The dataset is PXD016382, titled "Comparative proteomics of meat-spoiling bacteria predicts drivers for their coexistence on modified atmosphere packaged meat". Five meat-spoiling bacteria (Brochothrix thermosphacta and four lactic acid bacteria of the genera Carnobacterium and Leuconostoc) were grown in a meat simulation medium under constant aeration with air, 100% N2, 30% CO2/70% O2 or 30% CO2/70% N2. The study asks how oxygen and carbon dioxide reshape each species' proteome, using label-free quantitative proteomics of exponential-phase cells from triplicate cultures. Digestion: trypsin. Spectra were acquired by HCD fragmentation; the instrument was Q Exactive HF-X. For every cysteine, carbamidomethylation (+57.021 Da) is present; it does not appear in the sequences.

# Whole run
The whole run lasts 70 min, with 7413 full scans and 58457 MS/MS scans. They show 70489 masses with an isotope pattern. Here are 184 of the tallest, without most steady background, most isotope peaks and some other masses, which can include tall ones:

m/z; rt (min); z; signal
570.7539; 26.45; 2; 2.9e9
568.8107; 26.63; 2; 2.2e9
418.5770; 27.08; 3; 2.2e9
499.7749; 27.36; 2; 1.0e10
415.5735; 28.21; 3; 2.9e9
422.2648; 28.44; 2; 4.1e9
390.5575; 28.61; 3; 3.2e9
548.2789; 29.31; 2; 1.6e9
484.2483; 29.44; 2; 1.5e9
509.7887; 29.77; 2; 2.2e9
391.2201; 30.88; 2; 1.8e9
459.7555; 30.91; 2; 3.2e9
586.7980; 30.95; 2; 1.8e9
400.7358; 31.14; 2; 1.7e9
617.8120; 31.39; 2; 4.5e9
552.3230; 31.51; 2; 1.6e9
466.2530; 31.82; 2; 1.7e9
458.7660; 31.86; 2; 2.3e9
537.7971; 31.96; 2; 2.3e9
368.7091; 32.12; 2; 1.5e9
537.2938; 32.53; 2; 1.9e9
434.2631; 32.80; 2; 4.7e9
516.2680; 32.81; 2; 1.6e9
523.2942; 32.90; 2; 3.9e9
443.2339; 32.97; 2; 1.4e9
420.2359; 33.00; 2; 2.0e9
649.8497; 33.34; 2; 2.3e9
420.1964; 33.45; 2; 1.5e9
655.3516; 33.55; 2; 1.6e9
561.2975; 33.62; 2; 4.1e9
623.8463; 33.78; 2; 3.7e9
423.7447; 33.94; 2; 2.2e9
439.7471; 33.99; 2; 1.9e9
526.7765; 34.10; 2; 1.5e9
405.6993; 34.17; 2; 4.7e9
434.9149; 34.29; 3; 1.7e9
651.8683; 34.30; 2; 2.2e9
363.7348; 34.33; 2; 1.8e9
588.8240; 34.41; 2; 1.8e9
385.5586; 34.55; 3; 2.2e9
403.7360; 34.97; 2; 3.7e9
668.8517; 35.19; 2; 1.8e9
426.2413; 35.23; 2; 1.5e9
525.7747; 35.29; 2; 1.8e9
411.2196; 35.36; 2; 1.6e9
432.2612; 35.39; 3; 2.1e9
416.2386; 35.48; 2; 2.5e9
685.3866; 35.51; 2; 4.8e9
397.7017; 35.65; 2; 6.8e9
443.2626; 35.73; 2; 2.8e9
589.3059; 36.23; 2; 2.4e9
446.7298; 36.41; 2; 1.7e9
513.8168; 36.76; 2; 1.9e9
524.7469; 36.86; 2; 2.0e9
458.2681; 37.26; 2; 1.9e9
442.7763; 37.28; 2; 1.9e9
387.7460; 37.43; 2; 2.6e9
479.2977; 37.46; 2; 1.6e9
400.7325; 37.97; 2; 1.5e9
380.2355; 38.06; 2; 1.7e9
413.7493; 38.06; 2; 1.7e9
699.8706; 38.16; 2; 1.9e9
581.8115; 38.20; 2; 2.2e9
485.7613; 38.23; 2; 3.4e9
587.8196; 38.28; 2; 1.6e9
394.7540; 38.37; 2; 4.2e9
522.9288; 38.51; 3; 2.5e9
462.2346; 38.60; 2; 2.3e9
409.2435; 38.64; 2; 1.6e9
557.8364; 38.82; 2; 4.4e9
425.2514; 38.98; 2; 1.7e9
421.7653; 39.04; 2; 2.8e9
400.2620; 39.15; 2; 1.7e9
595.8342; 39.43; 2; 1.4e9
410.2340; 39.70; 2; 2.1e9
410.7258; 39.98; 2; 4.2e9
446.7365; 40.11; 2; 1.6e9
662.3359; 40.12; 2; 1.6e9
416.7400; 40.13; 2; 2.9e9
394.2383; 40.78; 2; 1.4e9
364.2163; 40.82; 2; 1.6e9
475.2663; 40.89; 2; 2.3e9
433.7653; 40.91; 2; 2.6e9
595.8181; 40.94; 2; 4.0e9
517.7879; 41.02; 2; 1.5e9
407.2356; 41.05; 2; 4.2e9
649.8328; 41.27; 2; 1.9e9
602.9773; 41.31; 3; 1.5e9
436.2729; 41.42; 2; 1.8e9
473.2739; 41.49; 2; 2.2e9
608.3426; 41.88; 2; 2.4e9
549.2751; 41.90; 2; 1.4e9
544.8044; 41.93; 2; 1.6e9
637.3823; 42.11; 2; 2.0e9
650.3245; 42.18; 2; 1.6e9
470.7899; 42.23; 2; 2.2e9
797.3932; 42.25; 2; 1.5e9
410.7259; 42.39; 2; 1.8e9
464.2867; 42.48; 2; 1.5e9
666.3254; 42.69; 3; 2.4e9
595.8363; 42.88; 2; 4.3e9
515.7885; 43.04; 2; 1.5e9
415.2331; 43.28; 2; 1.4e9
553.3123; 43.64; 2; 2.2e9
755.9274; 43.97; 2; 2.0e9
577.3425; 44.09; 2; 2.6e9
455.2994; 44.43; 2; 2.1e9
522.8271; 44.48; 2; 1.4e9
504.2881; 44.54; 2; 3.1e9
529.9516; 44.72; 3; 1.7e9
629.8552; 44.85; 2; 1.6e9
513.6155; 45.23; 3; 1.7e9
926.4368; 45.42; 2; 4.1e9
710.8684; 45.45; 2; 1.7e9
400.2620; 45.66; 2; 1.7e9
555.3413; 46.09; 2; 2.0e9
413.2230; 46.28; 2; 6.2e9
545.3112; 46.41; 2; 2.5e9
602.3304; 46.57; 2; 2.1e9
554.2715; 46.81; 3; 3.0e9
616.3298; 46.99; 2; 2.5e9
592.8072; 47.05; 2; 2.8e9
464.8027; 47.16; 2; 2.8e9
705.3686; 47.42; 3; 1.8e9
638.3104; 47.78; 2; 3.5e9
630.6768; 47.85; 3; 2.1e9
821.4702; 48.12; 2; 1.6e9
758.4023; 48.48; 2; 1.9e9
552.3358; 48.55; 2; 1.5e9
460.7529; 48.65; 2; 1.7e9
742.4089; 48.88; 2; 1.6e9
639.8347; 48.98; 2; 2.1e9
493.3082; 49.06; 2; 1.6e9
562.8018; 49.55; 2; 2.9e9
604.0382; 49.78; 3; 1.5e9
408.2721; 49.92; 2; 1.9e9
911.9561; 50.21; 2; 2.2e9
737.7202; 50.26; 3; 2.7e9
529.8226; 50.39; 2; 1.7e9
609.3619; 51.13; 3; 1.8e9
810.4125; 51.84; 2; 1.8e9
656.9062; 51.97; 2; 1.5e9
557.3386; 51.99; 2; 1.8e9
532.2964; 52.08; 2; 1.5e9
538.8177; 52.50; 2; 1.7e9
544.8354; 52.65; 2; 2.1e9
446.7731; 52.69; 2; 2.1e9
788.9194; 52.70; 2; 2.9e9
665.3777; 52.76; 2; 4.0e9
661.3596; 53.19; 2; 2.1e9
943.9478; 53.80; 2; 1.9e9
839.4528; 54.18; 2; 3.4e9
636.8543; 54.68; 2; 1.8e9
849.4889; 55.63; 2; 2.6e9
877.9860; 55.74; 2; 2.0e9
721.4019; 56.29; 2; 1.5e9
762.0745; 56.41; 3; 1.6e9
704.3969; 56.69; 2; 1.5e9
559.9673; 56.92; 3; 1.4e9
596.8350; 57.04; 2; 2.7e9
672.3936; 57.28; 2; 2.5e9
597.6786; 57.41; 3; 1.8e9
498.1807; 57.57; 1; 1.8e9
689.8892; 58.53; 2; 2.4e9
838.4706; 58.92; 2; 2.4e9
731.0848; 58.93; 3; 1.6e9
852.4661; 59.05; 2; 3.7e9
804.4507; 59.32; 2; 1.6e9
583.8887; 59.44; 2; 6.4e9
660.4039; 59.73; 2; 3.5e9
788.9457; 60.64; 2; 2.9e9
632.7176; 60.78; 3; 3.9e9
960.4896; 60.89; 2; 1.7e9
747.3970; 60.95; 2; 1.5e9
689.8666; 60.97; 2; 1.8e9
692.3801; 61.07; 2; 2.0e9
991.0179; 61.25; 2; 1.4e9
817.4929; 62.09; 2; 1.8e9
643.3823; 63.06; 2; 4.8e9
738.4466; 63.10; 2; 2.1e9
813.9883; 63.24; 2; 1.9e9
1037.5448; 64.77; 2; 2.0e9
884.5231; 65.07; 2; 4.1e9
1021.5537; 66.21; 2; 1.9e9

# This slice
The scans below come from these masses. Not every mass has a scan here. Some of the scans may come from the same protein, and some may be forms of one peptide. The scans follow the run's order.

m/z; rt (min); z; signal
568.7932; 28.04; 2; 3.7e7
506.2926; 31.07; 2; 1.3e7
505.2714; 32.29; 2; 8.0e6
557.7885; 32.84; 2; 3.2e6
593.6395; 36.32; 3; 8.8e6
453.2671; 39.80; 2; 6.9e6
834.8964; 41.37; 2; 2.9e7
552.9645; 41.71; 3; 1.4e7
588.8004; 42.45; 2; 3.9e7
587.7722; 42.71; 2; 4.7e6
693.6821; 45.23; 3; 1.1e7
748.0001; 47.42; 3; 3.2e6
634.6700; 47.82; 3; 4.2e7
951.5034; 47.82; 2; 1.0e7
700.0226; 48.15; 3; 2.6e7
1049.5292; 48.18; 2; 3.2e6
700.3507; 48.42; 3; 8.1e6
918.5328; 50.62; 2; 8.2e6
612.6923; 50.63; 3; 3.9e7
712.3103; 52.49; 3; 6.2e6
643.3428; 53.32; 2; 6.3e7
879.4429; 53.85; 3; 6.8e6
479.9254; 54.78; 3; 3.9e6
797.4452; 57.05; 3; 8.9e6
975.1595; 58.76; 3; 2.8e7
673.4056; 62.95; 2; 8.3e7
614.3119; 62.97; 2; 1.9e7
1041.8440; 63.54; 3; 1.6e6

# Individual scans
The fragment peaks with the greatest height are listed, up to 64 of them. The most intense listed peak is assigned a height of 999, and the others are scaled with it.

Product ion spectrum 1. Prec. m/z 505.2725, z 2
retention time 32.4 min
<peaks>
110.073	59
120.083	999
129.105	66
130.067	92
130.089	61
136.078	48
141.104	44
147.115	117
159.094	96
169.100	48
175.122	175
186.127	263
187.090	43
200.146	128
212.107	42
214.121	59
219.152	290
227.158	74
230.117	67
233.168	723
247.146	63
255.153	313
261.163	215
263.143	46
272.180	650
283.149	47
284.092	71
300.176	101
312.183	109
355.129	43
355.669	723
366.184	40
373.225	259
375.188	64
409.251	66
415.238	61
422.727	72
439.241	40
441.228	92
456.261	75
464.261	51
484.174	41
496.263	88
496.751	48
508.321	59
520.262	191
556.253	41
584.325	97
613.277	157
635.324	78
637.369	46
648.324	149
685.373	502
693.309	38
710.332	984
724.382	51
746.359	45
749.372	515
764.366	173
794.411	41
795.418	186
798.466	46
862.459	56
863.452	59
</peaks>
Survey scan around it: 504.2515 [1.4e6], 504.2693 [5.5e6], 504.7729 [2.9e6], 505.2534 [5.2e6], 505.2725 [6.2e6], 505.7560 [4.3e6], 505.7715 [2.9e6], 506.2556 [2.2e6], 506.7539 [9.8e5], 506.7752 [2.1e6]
Assignments:
m/z 120.083: F immonium
m/z 233.168: a2
m/z 749.372: y6
m/z 685.373: y6-CH4SO
m/z 373.225: y3
m/z 261.163: b2
m/z 520.262: y4
m/z 175.122: y1
m/z 648.324: y5
m/z 584.325: y5-CH4SO
m/z 496.263: precursor-H2O²⁺
m/z 456.261: y4-CH4SO
m/z 422.727: y7-H2O²⁺
m/z 375.188: y6²⁺
m/z 862.459: y7
m/z 496.751: precursor-NH3²⁺
m/z 366.184: y6-H2O²⁺
Matches:
  FLTQM[Oxidation]PTR (fairly high)
Probably mixed in: WLPGDEHR, charge 2, m/z 505.25; its peaks: b2 300.176, y2 312.183, y3 441.228, y4 556.253, y5 613.277, y6 710.332

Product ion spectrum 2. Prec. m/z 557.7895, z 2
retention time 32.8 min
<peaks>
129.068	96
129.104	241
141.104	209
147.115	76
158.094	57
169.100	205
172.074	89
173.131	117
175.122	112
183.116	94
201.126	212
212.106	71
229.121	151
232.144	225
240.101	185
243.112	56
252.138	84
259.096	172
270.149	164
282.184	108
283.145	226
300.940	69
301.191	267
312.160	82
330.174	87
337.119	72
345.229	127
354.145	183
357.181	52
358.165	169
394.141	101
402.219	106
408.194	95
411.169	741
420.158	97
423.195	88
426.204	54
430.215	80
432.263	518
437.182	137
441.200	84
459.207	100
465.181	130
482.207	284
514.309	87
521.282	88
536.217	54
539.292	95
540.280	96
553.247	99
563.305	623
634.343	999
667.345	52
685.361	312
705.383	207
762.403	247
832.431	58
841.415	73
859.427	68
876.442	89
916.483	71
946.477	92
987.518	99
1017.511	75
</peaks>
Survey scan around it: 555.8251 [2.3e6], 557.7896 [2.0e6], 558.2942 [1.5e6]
Assignments:
m/z 685.361: y7
m/z 301.191: y3
m/z 129.104: y1-H2O
m/z 283.145: b3
m/z 141.104: a2
m/z 169.100: b2
m/z 402.219: a4
m/z 946.477: y9
m/z 430.215: b4
m/z 147.115: y1
m/z 1017.511: y10
m/z 832.431: y8
m/z 667.345: y7-H2O
Matches:
  PANFPEGTPGK (high)

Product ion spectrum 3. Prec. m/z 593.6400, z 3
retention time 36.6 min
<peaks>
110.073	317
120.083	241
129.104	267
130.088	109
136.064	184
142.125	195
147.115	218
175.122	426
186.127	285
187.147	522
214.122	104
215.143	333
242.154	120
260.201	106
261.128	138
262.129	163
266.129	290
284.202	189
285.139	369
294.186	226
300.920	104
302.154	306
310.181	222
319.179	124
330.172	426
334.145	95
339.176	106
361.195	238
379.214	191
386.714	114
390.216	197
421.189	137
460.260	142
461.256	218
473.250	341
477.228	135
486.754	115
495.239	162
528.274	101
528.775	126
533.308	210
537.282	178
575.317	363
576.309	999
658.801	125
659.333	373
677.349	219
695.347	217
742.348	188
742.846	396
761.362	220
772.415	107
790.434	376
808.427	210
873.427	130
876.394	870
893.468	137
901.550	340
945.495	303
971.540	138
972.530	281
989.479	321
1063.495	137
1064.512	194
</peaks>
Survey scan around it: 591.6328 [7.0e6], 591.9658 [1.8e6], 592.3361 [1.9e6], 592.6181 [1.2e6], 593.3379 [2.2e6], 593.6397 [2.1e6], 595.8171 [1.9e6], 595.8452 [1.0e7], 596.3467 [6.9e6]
Assignments:
m/z 876.394: y9
m/z 175.122: y1
m/z 330.172: b6-H2O²⁺
m/z 790.434: b7
m/z 659.333: b6-H2O
m/z 989.479: y10
m/z 110.073: H immonium
m/z 302.154: y3-NH3
m/z 266.129: b2
m/z 761.362: y8
m/z 677.349: b6
m/z 461.256: y5
m/z 695.347: b13²⁺
m/z 390.216: y4
m/z 495.239: y10²⁺
m/z 477.228: b4
m/z 319.179: y3
m/z 386.714: b7-H2O²⁺
m/z 772.415: b7-H2O
m/z 339.176: b6²⁺
Matches:
  HQPNVTIIN[Deamidated]GENAASGR (high)

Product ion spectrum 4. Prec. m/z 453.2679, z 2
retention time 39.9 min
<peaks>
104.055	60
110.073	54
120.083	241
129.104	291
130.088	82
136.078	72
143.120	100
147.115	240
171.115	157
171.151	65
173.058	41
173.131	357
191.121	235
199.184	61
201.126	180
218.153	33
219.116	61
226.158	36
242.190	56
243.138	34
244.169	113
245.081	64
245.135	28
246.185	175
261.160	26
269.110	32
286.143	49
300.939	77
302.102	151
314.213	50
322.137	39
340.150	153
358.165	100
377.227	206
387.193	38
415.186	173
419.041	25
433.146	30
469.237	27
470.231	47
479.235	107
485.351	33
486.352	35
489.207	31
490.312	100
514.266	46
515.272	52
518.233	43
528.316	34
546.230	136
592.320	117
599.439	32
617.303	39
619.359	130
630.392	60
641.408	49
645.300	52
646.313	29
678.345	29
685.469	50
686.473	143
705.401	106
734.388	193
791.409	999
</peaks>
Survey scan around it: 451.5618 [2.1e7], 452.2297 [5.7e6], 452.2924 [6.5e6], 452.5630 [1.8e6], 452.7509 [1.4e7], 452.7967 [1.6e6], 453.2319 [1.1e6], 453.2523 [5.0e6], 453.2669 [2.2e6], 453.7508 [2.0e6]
Assignments:
m/z 173.131: a2
m/z 129.104: y1-H2O
m/z 147.115: y1
m/z 201.126: b2
m/z 592.320: y5
m/z 479.235: y4
m/z 705.401: y6
m/z 130.088: y1-NH3
m/z 104.055: M immonium
m/z 314.213: b3
m/z 641.408: y6-CH4SO
m/z 261.160: y2
Matches:
  SLLLAM[Oxidation]NK (high)
Probably mixed in: IGDEIMVK, charge 2, m/z 452.75; its peaks: b2 171.115, y2 246.185, b3 286.143, y3 377.227, b4 415.186, y4 490.312, y5 619.359, y6 734.388, y7 791.409

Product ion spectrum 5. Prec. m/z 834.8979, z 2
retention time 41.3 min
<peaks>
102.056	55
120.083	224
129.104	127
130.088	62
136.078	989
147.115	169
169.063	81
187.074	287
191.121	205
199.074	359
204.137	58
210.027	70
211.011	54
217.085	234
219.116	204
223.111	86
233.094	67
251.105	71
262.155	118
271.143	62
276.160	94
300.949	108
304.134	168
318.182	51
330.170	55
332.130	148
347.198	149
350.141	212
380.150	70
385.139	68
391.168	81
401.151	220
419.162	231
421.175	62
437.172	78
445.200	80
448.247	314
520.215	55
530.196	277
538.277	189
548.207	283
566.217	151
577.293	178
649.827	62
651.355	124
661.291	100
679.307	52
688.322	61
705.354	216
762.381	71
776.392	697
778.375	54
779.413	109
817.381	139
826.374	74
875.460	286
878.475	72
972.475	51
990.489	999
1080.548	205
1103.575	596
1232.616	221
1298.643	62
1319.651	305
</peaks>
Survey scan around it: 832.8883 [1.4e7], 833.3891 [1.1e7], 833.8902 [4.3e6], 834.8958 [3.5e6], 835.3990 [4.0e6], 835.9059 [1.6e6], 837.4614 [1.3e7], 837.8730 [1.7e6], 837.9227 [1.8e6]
Assignments:
m/z 990.489: y9
m/z 136.078: Y immonium
m/z 776.392: y7
m/z 1103.575: y10
m/z 199.074: int SE-H2O
m/z 448.247: y4
m/z 1319.651: y12
m/z 187.074: b2
m/z 875.460: y8
m/z 548.207: b5-H2O
m/z 217.085: int SE
m/z 419.162: b4-H2O
m/z 1232.616: y11
m/z 705.354: y6
m/z 350.141: b3
m/z 577.293: y5
m/z 147.115: y1
m/z 566.217: b5
m/z 347.198: y3
m/z 332.130: b3-H2O
m/z 129.104: y1-H2O
m/z 661.291: b6-H2O
m/z 276.160: y2
m/z 223.111: int YS-CO
m/z 169.063: b2-H2O
m/z 445.200: int SEID
m/z 437.172: b4
m/z 826.374: precursor-NH3²⁺
m/z 251.105: int YS
m/z 380.150: int YSE
m/z 233.094: int YS-H2O
m/z 130.088: y1-NH3
m/z 688.322: y6-NH3
m/z 330.170: y3-NH3
m/z 102.056: a1
m/z 679.307: b6
m/z 972.475: y9-H2O
Matches:
  EGYSEIDVAQETAEK (high)

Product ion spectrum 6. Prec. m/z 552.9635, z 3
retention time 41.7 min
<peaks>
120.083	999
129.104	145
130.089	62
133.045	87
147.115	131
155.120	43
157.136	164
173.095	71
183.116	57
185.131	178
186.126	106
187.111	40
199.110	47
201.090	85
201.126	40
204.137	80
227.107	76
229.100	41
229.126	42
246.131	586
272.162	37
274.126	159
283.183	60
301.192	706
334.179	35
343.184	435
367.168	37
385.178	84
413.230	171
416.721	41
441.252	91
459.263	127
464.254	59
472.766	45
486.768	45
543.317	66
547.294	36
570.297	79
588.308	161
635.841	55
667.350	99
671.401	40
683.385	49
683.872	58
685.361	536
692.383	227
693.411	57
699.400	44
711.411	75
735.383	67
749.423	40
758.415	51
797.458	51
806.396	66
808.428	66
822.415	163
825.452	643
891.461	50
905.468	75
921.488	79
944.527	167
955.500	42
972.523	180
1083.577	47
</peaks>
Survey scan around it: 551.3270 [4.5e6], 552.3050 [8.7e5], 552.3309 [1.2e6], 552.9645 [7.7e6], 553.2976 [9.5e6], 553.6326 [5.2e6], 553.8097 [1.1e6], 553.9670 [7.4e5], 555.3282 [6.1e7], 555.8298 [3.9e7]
Relative to scan 2, this peptide measures about 542.30 Da heavier. Recurring here: scan 2's y1, y3 and y7. Moved by the same mass: scan 2's b2 to 711.411 (b6 here), b3 to 825.452 (b7 here), b4 to 972.523 (b8 here).
Assignments:
m/z 120.083: F immonium
m/z 301.192: y3
m/z 825.452: b7
m/z 246.131: a2
m/z 685.361: y7
m/z 343.184: y7²⁺
m/z 692.383: y13²⁺
m/z 972.523: b8
m/z 413.230: b7²⁺
m/z 944.527: a8
m/z 588.308: y6
m/z 274.126: b2
m/z 129.104: y1-H2O
m/z 147.115: y1
m/z 459.263: y5
m/z 186.126: y2-H2O
m/z 667.350: y7-H2O
m/z 441.252: y5-H2O
m/z 133.045: a1
m/z 385.178: int PEGT
m/z 204.137: y2
m/z 570.297: y6-H2O
m/z 227.107: int PE
m/z 711.411: b6
m/z 543.317: b4
m/z 808.428: b7-NH3
m/z 130.089: y1-NH3
m/z 283.183: y3-H2O
m/z 683.872: y13-NH3²⁺
m/z 635.841: y12²⁺
m/z 797.458: a7
m/z 199.110: int TP
m/z 486.768: b8²⁺
m/z 955.500: b8-NH3
m/z 416.721: y8²⁺
m/z 187.111: y2-NH3
m/z 272.162: b4²⁺
m/z 547.294: precursor-NH3³⁺
m/z 334.179: y7-H2O²⁺
Matches:
  CLIRPANFPEGTPGK (high)

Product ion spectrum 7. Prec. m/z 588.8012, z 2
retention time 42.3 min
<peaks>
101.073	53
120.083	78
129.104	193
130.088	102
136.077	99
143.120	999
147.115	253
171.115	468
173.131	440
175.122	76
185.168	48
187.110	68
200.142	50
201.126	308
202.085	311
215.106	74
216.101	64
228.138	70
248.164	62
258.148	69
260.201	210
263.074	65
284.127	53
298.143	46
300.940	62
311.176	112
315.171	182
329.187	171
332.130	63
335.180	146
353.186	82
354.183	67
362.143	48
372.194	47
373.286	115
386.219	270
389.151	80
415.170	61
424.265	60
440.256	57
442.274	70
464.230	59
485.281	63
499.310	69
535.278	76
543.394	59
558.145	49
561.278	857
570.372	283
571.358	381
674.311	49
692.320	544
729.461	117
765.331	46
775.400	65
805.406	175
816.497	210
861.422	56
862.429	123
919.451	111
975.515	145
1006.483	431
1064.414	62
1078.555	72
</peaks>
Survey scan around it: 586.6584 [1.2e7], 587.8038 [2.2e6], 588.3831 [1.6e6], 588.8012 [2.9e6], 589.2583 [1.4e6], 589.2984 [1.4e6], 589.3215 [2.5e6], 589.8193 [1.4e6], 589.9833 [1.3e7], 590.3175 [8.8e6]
Assignments:
m/z 143.120: a2
m/z 561.278: y5
m/z 692.320: y6
m/z 171.115: b2
m/z 1006.483: y9
m/z 202.085: int SN
m/z 147.115: y1
m/z 129.104: y1-H2O
m/z 315.171: int SNI
m/z 805.406: y7
m/z 335.180: y3
m/z 919.451: y8
m/z 130.088: y1-NH3
m/z 228.138: int NI
m/z 258.148: b3
m/z 187.110: int VS
m/z 354.183: b4-H2O
m/z 485.281: b5
m/z 415.170: int MPEG
m/z 284.127: int PEG
m/z 200.142: int NI-CO
m/z 674.311: y6-H2O
m/z 372.194: b4
Matches:
  AVSNIMPEGMK (high)
Probably mixed in: VDM[Oxidation]SGEGIILK, charge 2, m/z 589.32; its peaks: b2 215.106, y2 260.201, b3 362.143, y3 373.286, y5 543.394, y7 729.461, y8 816.497, y10 1078.555

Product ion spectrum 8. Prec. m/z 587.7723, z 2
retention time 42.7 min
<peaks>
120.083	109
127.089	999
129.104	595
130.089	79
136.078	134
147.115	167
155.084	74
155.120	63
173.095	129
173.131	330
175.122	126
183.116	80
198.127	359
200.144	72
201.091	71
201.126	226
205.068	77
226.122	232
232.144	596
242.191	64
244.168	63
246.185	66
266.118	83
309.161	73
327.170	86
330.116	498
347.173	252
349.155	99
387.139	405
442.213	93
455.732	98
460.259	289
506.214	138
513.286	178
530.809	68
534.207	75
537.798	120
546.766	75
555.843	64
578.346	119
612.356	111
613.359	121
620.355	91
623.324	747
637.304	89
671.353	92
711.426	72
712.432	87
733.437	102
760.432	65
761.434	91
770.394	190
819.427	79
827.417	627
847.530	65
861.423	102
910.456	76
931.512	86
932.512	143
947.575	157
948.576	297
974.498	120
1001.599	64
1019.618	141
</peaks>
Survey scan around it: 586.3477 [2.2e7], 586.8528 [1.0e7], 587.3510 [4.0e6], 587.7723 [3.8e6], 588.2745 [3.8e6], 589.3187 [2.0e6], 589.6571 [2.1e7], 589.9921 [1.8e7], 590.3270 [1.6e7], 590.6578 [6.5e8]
Assignments:
m/z 623.324: y5
m/z 827.417: y7
m/z 232.144: y2
m/z 330.116: b3-H2O
m/z 387.139: b4-H2O
m/z 460.259: y4
m/z 347.173: y3
m/z 770.394: y6
m/z 136.078: Y immonium
m/z 173.095: a2
m/z 175.122: y1
m/z 120.083: F immonium
m/z 910.456: y8-CH4SO
m/z 534.207: b5-H2O
m/z 201.091: b2
Matches:
  EAM[Oxidation]GFYLDGR (high)

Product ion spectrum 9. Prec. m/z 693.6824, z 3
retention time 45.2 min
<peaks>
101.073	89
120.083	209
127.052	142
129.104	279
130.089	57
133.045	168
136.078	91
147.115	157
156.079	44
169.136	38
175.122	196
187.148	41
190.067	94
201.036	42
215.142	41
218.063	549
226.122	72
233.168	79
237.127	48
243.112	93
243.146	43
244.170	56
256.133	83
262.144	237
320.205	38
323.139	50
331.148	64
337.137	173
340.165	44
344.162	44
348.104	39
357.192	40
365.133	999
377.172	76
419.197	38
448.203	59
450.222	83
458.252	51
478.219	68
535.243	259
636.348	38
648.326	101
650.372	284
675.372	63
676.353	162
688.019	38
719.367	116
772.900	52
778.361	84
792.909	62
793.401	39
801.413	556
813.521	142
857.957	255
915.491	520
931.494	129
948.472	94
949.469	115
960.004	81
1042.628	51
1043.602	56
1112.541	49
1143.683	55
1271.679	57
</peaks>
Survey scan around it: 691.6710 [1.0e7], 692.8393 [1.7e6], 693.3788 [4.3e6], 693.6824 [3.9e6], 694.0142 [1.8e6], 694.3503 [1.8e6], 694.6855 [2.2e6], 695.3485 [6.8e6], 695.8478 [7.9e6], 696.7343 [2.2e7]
Assignments:
m/z 365.133: b3
m/z 801.413: y15²⁺
m/z 218.063: b2
m/z 915.491: y9
m/z 129.104: y1-H2O
m/z 535.243: b5
m/z 857.957: y16²⁺
m/z 262.144: y2
m/z 120.083: F immonium
m/z 337.137: a3
m/z 133.045: a1
m/z 147.115: y1
m/z 931.494: y17²⁺
m/z 719.367: y7
m/z 648.326: y6
m/z 190.067: a2
m/z 450.222: a4
m/z 960.004: y18²⁺
m/z 377.172: y3
m/z 478.219: b4
m/z 331.148: int IGC
m/z 1271.679: y12
m/z 130.089: y1-NH3
m/z 772.900: b14²⁺
m/z 458.252: y9²⁺
m/z 243.146: int NK
m/z 357.192: int NNK
m/z 636.348: y12²⁺
Matches:
  CGFIGCINNKPVAISADDK (high)

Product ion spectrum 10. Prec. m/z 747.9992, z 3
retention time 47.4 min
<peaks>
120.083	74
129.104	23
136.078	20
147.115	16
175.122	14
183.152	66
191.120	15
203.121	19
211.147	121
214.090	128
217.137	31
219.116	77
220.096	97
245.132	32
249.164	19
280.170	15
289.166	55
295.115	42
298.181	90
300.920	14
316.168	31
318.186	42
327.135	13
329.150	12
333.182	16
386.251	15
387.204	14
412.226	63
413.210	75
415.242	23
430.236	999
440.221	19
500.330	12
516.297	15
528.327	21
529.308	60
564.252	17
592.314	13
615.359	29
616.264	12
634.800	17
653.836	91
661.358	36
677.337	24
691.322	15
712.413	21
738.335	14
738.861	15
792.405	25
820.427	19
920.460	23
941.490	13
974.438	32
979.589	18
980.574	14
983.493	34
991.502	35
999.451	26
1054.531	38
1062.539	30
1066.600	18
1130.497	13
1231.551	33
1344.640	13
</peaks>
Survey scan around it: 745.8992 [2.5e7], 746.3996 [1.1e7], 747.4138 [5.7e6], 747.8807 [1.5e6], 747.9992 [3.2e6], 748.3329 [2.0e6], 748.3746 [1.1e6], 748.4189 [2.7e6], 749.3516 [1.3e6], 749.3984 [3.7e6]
Assignments:
m/z 120.083: F immonium
m/z 289.166: y2
m/z 295.115: b2
m/z 1231.551: y10
m/z 974.438: y17²⁺
m/z 999.451: y8
m/z 691.322: y5
m/z 175.122: y1
m/z 738.335: y12²⁺
m/z 1130.497: y9
m/z 1344.640: y11
m/z 616.264: y10²⁺
Matches:
  FM[Oxidation]TDGAQMITMGNHTWDNR (fairly high)

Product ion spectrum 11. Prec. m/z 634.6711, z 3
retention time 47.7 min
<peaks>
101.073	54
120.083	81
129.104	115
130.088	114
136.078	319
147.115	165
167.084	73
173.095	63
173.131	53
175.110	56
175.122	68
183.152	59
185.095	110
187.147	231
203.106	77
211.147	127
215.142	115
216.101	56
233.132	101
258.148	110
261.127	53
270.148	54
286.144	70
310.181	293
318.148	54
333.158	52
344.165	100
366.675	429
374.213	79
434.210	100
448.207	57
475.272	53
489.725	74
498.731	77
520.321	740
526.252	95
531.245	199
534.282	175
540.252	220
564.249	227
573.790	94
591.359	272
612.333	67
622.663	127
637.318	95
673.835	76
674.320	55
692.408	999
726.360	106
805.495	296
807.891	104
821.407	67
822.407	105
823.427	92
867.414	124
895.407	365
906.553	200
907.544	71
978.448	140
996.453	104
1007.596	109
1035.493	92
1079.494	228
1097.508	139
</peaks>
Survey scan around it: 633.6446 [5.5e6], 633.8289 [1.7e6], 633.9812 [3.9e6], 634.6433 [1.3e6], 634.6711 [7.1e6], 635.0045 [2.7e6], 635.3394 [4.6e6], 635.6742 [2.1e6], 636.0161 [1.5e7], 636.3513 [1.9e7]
Assignments:
m/z 692.408: y6
m/z 520.321: y4
m/z 366.675: b6²⁺
m/z 895.407: b7
m/z 136.078: Y immonium
m/z 805.495: y7
m/z 310.181: y2
m/z 591.359: y5
m/z 187.147: int TI-CO
m/z 1079.494: b9-H2O
m/z 564.249: b4
m/z 540.252: b9-H2O²⁺
m/z 147.115: y1
m/z 978.448: b8-H2O
m/z 1097.508: b9
m/z 211.147: int PL
m/z 867.414: a7
m/z 215.142: int TI
m/z 129.104: y1-H2O
m/z 130.088: y1-NH3
m/z 185.095: int TT-H2O
m/z 1007.596: y9
m/z 996.453: b8
m/z 233.132: int PY-CO
m/z 374.213: int PLY
m/z 203.106: int TT
m/z 498.731: b8²⁺
m/z 489.725: b8-H2O²⁺
m/z 173.095: int TA
m/z 183.152: int PL-CO
m/z 448.207: b7²⁺
m/z 175.110: int TT-CO
m/z 318.148: b5²⁺
m/z 270.148: int TAP
m/z 261.127: int PY
Matches:
  YREDAPYTTITAPLYK (high)

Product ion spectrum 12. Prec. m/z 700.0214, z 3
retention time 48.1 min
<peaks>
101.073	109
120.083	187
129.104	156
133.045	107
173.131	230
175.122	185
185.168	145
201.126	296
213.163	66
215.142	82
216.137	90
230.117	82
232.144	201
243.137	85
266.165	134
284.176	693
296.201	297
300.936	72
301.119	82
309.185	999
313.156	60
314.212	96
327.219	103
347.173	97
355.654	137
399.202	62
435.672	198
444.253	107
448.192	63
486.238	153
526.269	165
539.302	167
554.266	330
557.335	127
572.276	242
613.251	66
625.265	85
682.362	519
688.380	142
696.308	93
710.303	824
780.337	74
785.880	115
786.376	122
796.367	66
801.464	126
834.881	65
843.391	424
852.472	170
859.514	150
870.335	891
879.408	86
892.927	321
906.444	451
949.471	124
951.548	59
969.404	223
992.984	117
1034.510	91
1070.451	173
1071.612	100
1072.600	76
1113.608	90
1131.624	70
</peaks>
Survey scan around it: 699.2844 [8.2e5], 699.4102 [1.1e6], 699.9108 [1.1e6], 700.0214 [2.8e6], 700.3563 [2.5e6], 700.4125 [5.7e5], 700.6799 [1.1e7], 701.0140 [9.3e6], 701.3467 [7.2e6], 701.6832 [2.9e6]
Assignments:
m/z 906.444: y8
m/z 843.391: y15²⁺
m/z 892.927: y16²⁺
m/z 296.201: b3-H2O
m/z 201.126: b2
m/z 173.131: a2
m/z 232.144: y2
m/z 175.122: y1
m/z 949.471: y17²⁺
m/z 786.376: y14²⁺ 13C
m/z 992.984: y18²⁺
m/z 785.880: y14²⁺
m/z 101.073: Q immonium
m/z 347.173: y3
m/z 314.212: b3
m/z 696.308: y6
m/z 1034.510: y9
m/z 625.265: y5
m/z 301.119: int ENG
m/z 834.881: y15-NH3²⁺
Matches:
  LSIVDVENGHQPLAYDDGR (high)

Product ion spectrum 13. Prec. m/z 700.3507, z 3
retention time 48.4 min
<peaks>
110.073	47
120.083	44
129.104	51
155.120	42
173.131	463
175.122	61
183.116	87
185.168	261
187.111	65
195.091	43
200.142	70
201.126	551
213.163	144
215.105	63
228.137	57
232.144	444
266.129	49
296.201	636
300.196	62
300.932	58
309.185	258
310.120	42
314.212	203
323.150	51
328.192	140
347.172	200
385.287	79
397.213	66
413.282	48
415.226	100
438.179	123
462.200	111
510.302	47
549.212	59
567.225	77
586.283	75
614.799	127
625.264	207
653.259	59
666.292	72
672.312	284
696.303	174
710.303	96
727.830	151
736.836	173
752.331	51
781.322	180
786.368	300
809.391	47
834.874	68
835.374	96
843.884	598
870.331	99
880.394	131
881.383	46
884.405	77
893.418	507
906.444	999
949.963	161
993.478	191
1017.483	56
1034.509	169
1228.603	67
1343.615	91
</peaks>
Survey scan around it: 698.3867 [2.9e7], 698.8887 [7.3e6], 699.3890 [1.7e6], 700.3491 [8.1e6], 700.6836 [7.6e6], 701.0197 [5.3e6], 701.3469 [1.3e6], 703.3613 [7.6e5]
Compared with scan 12, the neutral mass is about 0.99 Da heavier. Recurring here: scan 12's b3, y1, y2, y3, y5, y6, y8 and y9. Shifted by that mass, divided by the ion's charge: that scan's y14²⁺ to 786.368, y15²⁺ to 843.884, y16²⁺ to 893.418, y17²⁺ to 949.963, y18²⁺ to 993.478.
Assignments:
m/z 906.444: y8
m/z 296.201: b3-H2O
m/z 843.884: y15²⁺
m/z 201.126: b2
m/z 893.418: y16²⁺
m/z 173.131: a2
m/z 232.144: y2
m/z 786.368: y14²⁺
m/z 672.312: y12²⁺
m/z 185.168: int IV-CO
m/z 625.264: y5
m/z 314.212: b3
m/z 347.172: y3
m/z 993.478: y18²⁺
m/z 696.303: y6
m/z 736.836: y13²⁺
m/z 1034.509: y9
m/z 949.963: y17²⁺
m/z 727.830: y13-H2O²⁺
m/z 213.163: int IV
m/z 328.192: int IVD
m/z 614.799: y11²⁺
m/z 438.179: int N[Deamidated]GHQ
m/z 462.200: y4
m/z 415.226: int SIVD
m/z 835.374: y15-NH3²⁺
m/z 1343.615: y12
m/z 183.116: b2-H2O
m/z 385.287: a4
m/z 884.405: y16-H2O²⁺
m/z 586.283: y10²⁺
m/z 834.874: y15-H2O²⁺
m/z 187.111: int VD-CO
m/z 215.105: int VD
m/z 300.196: int SIV
m/z 175.122: y1
m/z 1017.483: y9-NH3
m/z 323.150: int GHQ
m/z 266.129: int HQ
m/z 413.282: b4
m/z 110.073: H immonium
m/z 510.302: b5-H2O
m/z 809.391: y7
m/z 195.091: int GH
m/z 310.120: int N[Deamidated]GH
Matches:
  LSIVDVEN[Deamidated]GHQPLAYDDGR (high)

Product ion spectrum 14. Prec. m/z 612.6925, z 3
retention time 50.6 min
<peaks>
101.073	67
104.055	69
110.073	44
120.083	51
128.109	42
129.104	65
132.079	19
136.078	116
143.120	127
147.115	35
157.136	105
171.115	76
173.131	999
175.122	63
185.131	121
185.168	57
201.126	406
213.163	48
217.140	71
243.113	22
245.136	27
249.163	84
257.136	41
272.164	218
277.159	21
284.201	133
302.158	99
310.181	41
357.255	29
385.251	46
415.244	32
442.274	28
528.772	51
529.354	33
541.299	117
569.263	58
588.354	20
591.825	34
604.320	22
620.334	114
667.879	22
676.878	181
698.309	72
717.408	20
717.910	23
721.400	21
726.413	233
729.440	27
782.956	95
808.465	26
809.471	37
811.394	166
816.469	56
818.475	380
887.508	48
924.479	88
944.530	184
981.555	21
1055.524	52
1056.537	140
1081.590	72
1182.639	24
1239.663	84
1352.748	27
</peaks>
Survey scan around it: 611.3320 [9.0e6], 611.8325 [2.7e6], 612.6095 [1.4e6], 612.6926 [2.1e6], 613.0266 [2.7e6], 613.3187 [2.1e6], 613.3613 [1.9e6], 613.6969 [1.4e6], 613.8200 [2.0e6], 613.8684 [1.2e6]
Assignments:
m/z 173.131: a2
m/z 201.126: b2
m/z 818.475: y16²⁺
m/z 726.413: y14²⁺
m/z 272.164: b3
m/z 944.530: y9
m/z 676.878: y13²⁺
m/z 284.201: int VAI
m/z 185.131: int AI
m/z 541.299: y10²⁺
m/z 620.334: y12²⁺
m/z 157.136: int AI-CO
m/z 782.956: y15²⁺
m/z 1239.663: y12
m/z 1081.590: y10
m/z 101.073: Q immonium
m/z 175.122: y1
m/z 185.168: int IV-CO
m/z 816.469: y7
m/z 887.508: y8
m/z 213.163: int IV
m/z 385.251: b4
m/z 110.073: H immonium
m/z 809.471: y16-H2O²⁺
m/z 591.825: y11²⁺
m/z 529.354: y4
m/z 357.255: a4
m/z 729.440: y6
m/z 1352.748: y13
m/z 1182.639: y11
m/z 717.910: y14-H2O²⁺ 13C
m/z 667.879: y13-H2O²⁺
m/z 717.408: y14-H2O²⁺
Matches:
  TVAIVIGTHGASAEQLLR (high)
Probably mixed in: GIMILEGSDYK, charge 2, m/z 613.32; its peaks: y1 147.115, b2 171.115, b3 302.158, y2 310.181, b4 415.244, y5 569.263, y6 698.309, y7 811.394, y8 924.479, y9 1055.524

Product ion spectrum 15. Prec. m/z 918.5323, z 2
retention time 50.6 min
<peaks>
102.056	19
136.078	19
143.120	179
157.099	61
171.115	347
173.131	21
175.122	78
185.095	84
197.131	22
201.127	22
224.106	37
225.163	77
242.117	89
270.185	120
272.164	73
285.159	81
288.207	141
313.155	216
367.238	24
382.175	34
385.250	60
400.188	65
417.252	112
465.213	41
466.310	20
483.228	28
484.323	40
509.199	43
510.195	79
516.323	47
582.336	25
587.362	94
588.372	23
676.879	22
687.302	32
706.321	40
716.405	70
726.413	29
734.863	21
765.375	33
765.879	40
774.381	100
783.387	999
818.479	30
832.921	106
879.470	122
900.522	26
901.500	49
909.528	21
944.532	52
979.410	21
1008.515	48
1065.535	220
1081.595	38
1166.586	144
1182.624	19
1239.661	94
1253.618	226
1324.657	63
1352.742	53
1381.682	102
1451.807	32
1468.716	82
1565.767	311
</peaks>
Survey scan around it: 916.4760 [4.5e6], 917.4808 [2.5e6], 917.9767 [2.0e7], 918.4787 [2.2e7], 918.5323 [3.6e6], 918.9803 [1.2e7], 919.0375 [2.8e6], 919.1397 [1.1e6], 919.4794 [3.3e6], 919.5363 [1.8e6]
Same neutral mass as scan 14, at another charge and at about the same time. Recurring here: scan 14's y9, y10, y11, y12, y13, y13²⁺, y14²⁺ and y16²⁺.
Assignments:
m/z 288.207: y2
m/z 1239.661: y12
m/z 175.122: y1
m/z 272.164: b3
m/z 385.250: b4
m/z 1352.742: y13
m/z 944.532: y9
m/z 484.323: b5
m/z 1081.595: y10
m/z 1451.807: y14
m/z 818.479: y16²⁺
m/z 726.413: y14²⁺
m/z 367.238: b4-H2O
m/z 201.127: b2
m/z 676.879: y13²⁺
m/z 909.528: precursor-H2O²⁺
m/z 173.131: a2
m/z 466.310: b5-H2O
m/z 102.056: E immonium
m/z 1182.624: y11
Matches:
  TVAIVIGTHGASAEQLLR (fairly high)
Probably mixed in: GIVPSGASTGEYEAVELR, charge 2, m/z 917.98; its peaks: b2 171.115, b3 270.185, y3 417.252, y4 516.323, b7 582.336, y5 587.362, y6 716.405, y7 879.470, y8 1008.515, y9 1065.535, y10 1166.586, y11 1253.618, y12 1324.657, y13 1381.682, y14 1468.716, y15 1565.767

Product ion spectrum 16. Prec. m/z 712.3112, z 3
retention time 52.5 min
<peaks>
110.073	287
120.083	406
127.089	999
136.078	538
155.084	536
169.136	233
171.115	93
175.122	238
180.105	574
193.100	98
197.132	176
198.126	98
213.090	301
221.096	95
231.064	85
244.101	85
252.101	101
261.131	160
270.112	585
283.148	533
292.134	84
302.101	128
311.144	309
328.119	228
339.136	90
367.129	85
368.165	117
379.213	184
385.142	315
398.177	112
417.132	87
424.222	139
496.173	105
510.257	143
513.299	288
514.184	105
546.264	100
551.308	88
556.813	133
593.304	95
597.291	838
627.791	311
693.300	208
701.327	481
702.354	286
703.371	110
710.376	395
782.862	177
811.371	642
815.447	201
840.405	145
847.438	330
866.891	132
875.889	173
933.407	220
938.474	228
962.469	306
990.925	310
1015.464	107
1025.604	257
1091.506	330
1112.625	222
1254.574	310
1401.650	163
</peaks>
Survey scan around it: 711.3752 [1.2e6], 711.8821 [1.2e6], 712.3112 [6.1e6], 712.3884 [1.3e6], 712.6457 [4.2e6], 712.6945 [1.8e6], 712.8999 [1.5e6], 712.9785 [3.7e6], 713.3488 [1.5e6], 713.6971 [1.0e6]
Assignments:
m/z 127.089: a2
m/z 597.291: y5
m/z 811.371: y13²⁺
m/z 270.112: b3
m/z 136.078: Y immonium
m/z 155.084: b2
m/z 283.148: int YF-CO
m/z 701.327: y11²⁺
m/z 120.083: F immonium
m/z 710.376: y6
m/z 847.438: y7
m/z 1091.506: y9
m/z 385.142: b4
m/z 627.791: y10²⁺
m/z 1254.574: y10
m/z 990.925: y16²⁺
m/z 311.144: int YF
m/z 962.469: y8
m/z 213.090: int PD
m/z 110.073: H immonium
m/z 175.122: y1
m/z 328.119: int PDD
m/z 933.407: y15²⁺
m/z 693.300: y17³⁺
m/z 379.213: y3
m/z 782.862: y12²⁺
m/z 875.889: y14²⁺
m/z 1401.650: y11
m/z 510.257: y4
m/z 424.222: y7²⁺
m/z 866.891: y14-H2O²⁺
m/z 302.101: int DEG
m/z 368.165: int GYF
m/z 496.173: b5-H2O
m/z 514.184: b5
m/z 252.101: b3-H2O
m/z 546.264: y9²⁺
m/z 193.100: int GY-CO
m/z 221.096: int GY
m/z 417.132: int DDEG
m/z 231.064: int DD
m/z 367.129: b4-H2O
Matches:
  GPDDEGYFYEDHISMGFR (high)

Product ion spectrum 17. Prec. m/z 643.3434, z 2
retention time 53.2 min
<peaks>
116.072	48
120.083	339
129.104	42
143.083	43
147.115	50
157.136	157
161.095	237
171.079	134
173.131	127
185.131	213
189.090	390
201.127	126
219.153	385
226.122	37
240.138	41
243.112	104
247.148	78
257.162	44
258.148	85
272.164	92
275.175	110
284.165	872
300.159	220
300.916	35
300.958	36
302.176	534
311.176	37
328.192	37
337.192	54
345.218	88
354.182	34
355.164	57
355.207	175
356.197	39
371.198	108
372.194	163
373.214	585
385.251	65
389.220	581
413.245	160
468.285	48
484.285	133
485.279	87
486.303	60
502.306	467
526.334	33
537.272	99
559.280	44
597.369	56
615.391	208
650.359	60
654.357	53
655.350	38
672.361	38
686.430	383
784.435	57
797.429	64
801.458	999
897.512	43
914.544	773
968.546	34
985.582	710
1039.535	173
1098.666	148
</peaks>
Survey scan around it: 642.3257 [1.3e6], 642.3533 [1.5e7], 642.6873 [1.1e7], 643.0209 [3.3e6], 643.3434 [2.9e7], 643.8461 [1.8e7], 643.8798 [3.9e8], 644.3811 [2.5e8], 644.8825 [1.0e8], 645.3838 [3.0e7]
Assignments:
m/z 219.153: a2
m/z 120.083: F immonium
m/z 1039.535: y9
m/z 372.194: y3-H2O
m/z 537.272: y4
m/z 258.148: y2-H2O
m/z 247.148: b2
m/z 797.429: y6
m/z 650.359: y5
m/z 147.115: y1
m/z 129.104: y1-H2O
Matches:
  FVGNAFIFNEK (fairly high)
Probably mixed in: TSLAIDAIINQK, charge 2, m/z 643.88; its peaks: b2 189.090, y2 275.175, b3 302.176, b4 373.214, y3 389.220, y4 502.306, y5 615.391, b7 672.361, y6 686.430, y7 801.458, y8 914.544, y9 985.582, y10 1098.666

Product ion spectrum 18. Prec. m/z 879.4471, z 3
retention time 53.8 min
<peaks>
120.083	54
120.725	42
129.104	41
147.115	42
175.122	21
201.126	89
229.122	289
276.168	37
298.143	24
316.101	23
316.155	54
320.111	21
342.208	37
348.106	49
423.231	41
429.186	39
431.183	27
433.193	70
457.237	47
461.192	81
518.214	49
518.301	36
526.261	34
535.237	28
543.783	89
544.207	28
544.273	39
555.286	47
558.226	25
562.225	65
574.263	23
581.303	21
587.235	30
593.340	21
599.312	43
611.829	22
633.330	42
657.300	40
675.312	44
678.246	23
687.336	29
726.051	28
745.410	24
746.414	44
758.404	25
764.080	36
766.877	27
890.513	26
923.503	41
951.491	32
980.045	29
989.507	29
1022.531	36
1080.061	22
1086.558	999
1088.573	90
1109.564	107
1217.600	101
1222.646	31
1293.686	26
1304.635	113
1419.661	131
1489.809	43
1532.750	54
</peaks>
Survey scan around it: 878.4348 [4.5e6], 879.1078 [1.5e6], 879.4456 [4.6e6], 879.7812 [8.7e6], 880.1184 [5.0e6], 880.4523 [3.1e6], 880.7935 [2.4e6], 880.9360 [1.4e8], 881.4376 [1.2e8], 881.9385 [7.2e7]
Assignments: -
Matches: not identified

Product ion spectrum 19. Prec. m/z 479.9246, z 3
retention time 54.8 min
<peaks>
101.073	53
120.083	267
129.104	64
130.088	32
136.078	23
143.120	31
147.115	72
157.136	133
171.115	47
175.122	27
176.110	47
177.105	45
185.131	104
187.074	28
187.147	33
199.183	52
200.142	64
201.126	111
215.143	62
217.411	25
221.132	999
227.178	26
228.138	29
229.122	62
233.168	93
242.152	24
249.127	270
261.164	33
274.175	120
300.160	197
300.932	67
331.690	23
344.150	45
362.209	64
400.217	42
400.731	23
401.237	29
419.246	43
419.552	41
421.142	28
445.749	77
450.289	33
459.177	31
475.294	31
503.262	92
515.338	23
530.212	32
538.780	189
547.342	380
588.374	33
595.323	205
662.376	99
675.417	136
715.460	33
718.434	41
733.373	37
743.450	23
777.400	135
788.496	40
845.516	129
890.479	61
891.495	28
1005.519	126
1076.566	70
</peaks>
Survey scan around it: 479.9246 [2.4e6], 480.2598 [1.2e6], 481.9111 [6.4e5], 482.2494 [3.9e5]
Assignments:
m/z 221.132: a2
m/z 547.342: y4
m/z 249.127: b2
m/z 120.083: F immonium
m/z 595.323: y10²⁺
m/z 300.160: int LAD
m/z 538.780: y9²⁺
m/z 777.400: y6
m/z 157.136: int LA-CO
m/z 1005.519: y8
m/z 274.175: y4²⁺
m/z 201.126: int DL-CO
m/z 185.131: int LA
m/z 662.376: y5
m/z 233.168: int FL-CO
m/z 503.262: y8²⁺
m/z 445.749: y7²⁺
m/z 147.115: y1
m/z 362.209: b3
m/z 129.104: y1-H2O
m/z 229.122: int DL
m/z 890.479: y7
m/z 344.150: int DLD
m/z 450.289: y3
m/z 261.164: int FL
m/z 130.088: y1-NH3
m/z 459.177: int DLDD
m/z 401.237: int PFR
m/z 187.074: int AD
m/z 331.690: y5²⁺
Matches:
  TFLADLDDPFRK (high)

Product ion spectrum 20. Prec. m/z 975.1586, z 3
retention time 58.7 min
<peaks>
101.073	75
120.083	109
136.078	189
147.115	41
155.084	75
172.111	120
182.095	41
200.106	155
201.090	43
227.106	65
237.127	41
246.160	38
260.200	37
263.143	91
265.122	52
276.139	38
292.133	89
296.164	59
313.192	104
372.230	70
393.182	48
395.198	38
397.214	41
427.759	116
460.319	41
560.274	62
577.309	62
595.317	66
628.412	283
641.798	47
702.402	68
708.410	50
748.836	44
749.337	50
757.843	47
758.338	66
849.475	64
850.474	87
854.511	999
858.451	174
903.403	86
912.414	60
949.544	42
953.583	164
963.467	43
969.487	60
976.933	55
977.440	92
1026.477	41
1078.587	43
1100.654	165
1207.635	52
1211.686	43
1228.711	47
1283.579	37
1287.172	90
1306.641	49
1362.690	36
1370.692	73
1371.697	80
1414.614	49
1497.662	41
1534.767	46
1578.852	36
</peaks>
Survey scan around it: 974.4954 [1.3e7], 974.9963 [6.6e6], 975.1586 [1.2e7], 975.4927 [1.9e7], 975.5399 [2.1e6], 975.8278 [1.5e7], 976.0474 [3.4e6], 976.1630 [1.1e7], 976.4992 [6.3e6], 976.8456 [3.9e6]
Assignments:
m/z 854.511: y8
m/z 628.412: y6
m/z 136.078: Y immonium
m/z 1100.654: y10
m/z 953.583: y9
m/z 200.106: b2
m/z 172.111: a2
m/z 427.759: y8²⁺
m/z 120.083: F immonium
m/z 313.192: b3
m/z 977.440: b16-NH3²⁺
m/z 292.133: int YQ
m/z 903.403: b15-H2O²⁺
m/z 101.073: a1
m/z 595.317: int PEPASI
m/z 758.338: b13-NH3²⁺
m/z 227.106: int PE
m/z 969.487: precursor-NH3³⁺
m/z 912.414: b15²⁺
m/z 296.164: b3-NH3
m/z 976.933: b16-H2O²⁺
m/z 265.122: int TY
m/z 1414.614: b12-NH3
m/z 393.182: int TYQ
m/z 757.843: b13-H2O²⁺
m/z 641.798: b11-H2O²⁺
m/z 1228.711: y11
m/z 1211.686: y11-NH3
m/z 237.127: int TY-CO
m/z 1026.477: b17-H2O²⁺
m/z 182.095: b2-H2O
m/z 147.115: y1
m/z 460.319: y4
m/z 395.198: int PEPA
m/z 276.139: int QF
m/z 260.200: y2
m/z 1283.579: b11-NH3
m/z 1362.690: y23²⁺
Matches:
  QAIDDESLQHYMTYQFVPEPASIIK (fairly high)

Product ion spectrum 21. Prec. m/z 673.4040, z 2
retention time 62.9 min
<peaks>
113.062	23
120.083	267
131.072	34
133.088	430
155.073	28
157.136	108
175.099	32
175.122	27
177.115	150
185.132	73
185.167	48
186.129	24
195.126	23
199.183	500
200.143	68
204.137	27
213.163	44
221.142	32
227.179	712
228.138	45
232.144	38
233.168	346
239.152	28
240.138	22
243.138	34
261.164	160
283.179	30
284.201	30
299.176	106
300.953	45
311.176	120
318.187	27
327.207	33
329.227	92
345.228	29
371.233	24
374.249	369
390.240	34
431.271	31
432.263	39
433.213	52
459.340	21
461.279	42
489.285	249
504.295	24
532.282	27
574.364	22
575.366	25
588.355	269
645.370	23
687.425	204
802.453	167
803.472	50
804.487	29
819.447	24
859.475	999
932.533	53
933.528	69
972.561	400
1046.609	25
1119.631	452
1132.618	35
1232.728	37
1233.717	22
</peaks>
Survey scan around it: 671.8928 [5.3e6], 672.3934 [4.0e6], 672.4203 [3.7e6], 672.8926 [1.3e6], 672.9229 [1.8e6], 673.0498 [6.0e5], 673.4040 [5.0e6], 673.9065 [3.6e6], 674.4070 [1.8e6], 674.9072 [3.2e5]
Assignments:
m/z 859.475: y9
m/z 227.179: b2
m/z 199.183: a2
m/z 1119.631: y11
m/z 972.561: y10
m/z 374.249: b3
m/z 233.168: int LF-CO
m/z 588.355: y6
m/z 120.083: F immonium
m/z 489.285: y5
m/z 687.425: y7
m/z 802.453: y8
m/z 261.164: int LF
m/z 433.213: int FIGD
m/z 432.263: y4
m/z 232.144: y2
m/z 1232.728: y12
m/z 431.271: int LFIG
m/z 345.228: y3
m/z 318.187: int FIG
m/z 175.122: y1
Matches:
  ILFIGDVVGSLGR (high)

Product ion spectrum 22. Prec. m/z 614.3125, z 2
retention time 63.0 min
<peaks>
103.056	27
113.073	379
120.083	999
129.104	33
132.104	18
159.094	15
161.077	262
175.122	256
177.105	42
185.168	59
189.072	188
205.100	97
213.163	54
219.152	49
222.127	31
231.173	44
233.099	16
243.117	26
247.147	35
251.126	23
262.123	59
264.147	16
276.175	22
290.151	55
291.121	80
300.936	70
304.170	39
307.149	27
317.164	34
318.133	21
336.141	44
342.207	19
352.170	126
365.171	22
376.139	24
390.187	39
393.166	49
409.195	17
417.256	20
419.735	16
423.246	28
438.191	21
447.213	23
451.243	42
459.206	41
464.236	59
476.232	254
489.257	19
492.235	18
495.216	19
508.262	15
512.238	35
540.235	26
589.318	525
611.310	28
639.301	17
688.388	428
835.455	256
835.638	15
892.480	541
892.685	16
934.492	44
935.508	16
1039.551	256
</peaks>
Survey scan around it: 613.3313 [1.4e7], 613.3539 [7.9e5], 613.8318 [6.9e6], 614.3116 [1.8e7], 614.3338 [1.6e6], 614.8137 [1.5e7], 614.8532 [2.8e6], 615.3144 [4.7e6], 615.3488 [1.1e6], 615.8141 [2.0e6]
Assignments:
m/z 120.083: F immonium
m/z 892.480: y7
m/z 589.318: y4
m/z 688.388: y5
m/z 161.077: a2
m/z 1039.551: y8
m/z 175.122: y1
m/z 835.455: y6
m/z 476.232: y3
m/z 189.072: b2
m/z 352.170: int FGF
m/z 205.100: int FG
m/z 185.168: int VI-CO
m/z 290.151: y2
m/z 213.163: int VI
m/z 219.152: int FV-CO
m/z 393.166: b4
m/z 336.141: b3
m/z 451.243: int FGFV
m/z 177.105: int FG-CO
m/z 459.206: y3-NH3
m/z 304.170: int GFV
m/z 512.238: a5
m/z 247.147: int FV
m/z 611.310: a6
m/z 540.235: b5
m/z 365.171: a4
m/z 318.133: b3-H2O
m/z 417.256: int GFVI
m/z 639.301: b6
m/z 159.094: W immonium
Matches:
  GMFGFVIWDR (high)

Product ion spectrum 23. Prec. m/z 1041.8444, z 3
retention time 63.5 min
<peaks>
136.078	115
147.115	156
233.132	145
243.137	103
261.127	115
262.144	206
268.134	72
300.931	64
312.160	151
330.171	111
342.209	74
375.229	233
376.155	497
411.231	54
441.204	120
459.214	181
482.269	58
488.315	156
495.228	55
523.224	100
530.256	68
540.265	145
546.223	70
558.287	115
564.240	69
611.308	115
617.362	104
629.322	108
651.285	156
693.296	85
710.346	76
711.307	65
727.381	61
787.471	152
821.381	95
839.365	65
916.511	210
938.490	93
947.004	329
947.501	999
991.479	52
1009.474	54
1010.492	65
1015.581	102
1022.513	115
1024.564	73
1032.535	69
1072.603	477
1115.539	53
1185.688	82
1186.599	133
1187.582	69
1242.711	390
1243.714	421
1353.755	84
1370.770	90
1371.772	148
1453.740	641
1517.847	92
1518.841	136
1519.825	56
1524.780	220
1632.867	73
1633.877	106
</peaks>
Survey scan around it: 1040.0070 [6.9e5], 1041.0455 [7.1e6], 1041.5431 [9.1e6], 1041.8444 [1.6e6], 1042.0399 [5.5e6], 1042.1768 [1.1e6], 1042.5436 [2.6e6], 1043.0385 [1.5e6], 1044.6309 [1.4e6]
Assignments:
m/z 262.144: y2
m/z 147.115: y1
m/z 1022.513: y9
m/z 136.078: Y immonium
m/z 523.224: y4-NH3
Matches:
  VALSGEGADELFAGYTIYNEPNSLAMFDK selected as M+1 (very low)

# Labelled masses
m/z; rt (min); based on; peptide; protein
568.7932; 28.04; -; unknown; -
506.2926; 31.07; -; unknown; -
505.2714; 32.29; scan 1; FLTQM[Oxidation]PTR; pdeB
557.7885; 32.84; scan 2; PANFPEGTPGK; pdeB
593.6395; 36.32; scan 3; HQPNVTIIN[Deamidated]GENAASGR; pdeB
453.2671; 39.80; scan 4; SLLLAM[Oxidation]NK; asnB
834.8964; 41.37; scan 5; EGYSEIDVAQETAEK; asnB
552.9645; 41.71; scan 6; CLIRPANFPEGTPGK; pdeB
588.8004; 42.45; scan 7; AVSNIMPEGMK; asnB
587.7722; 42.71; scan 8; EAM[Oxidation]GFYLDGR; pdeB
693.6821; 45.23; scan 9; CGFIGCINNKPVAISADDK; asnB
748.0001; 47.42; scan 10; FM[Oxidation]TDGAQMITMGNHTWDNR; pdeB
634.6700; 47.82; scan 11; YREDAPYTTITAPLYK; asnB
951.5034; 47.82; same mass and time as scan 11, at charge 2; YREDAPYTTITAPLYK; asnB
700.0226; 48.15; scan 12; LSIVDVENGHQPLAYDDGR; asnB
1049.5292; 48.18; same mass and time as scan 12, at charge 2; LSIVDVENGHQPLAYDDGR; asnB
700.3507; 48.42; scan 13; LSIVDVEN[Deamidated]GHQPLAYDDGR; asnB
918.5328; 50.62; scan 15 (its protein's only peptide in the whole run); TVAIVIGTHGASAEQLLR; levD (rests on one peptide)
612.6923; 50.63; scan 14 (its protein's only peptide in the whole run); TVAIVIGTHGASAEQLLR; levD (rests on one peptide)
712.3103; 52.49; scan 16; GPDDEGYFYEDHISMGFR; asnB
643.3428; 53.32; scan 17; FVGNAFIFNEK; asnB
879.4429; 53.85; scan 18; unknown; -
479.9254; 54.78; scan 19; TFLADLDDPFRK; pdeB
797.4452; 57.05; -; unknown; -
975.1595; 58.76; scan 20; QAIDDESLQHYMTYQFVPEPASIIK; asnB
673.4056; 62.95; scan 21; ILFIGDVVGSLGR; pdeB
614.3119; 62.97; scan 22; GMFGFVIWDR; asnB
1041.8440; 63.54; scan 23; VALSGEGADELFAGYTIYNEPNSLAMFDK selected as M+1 (only a guess); asnB, if the peptide is right

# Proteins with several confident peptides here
- Scans 1, 2, 3, 6, 8, 10, 19 and 21: 8 peptides of 2'3' and 3'5' cyclic nucleotide monophosphates phosphodiesterase involved in biofilm formation (pdeB, A0A1D2KHD5). These scans cover residues 3-15, 29-45, 55-73, 84-98, 119-130, 158-167 and 217-224 of its 266 residues.
- Scans 4, 5, 7, 9, 11, 12, 13, 16, 17, 20 and 22: 10 peptides of asparagine synthase (glutamine-hydrolyzing) (asnB, A0A1D2LRT6). These scans cover residues 2-20, 34-51, 53-71, 123-132, 166-198, 293-307, 397-407, 423-433 and 442-457 of its 633 residues. Scan 23 may belong here too.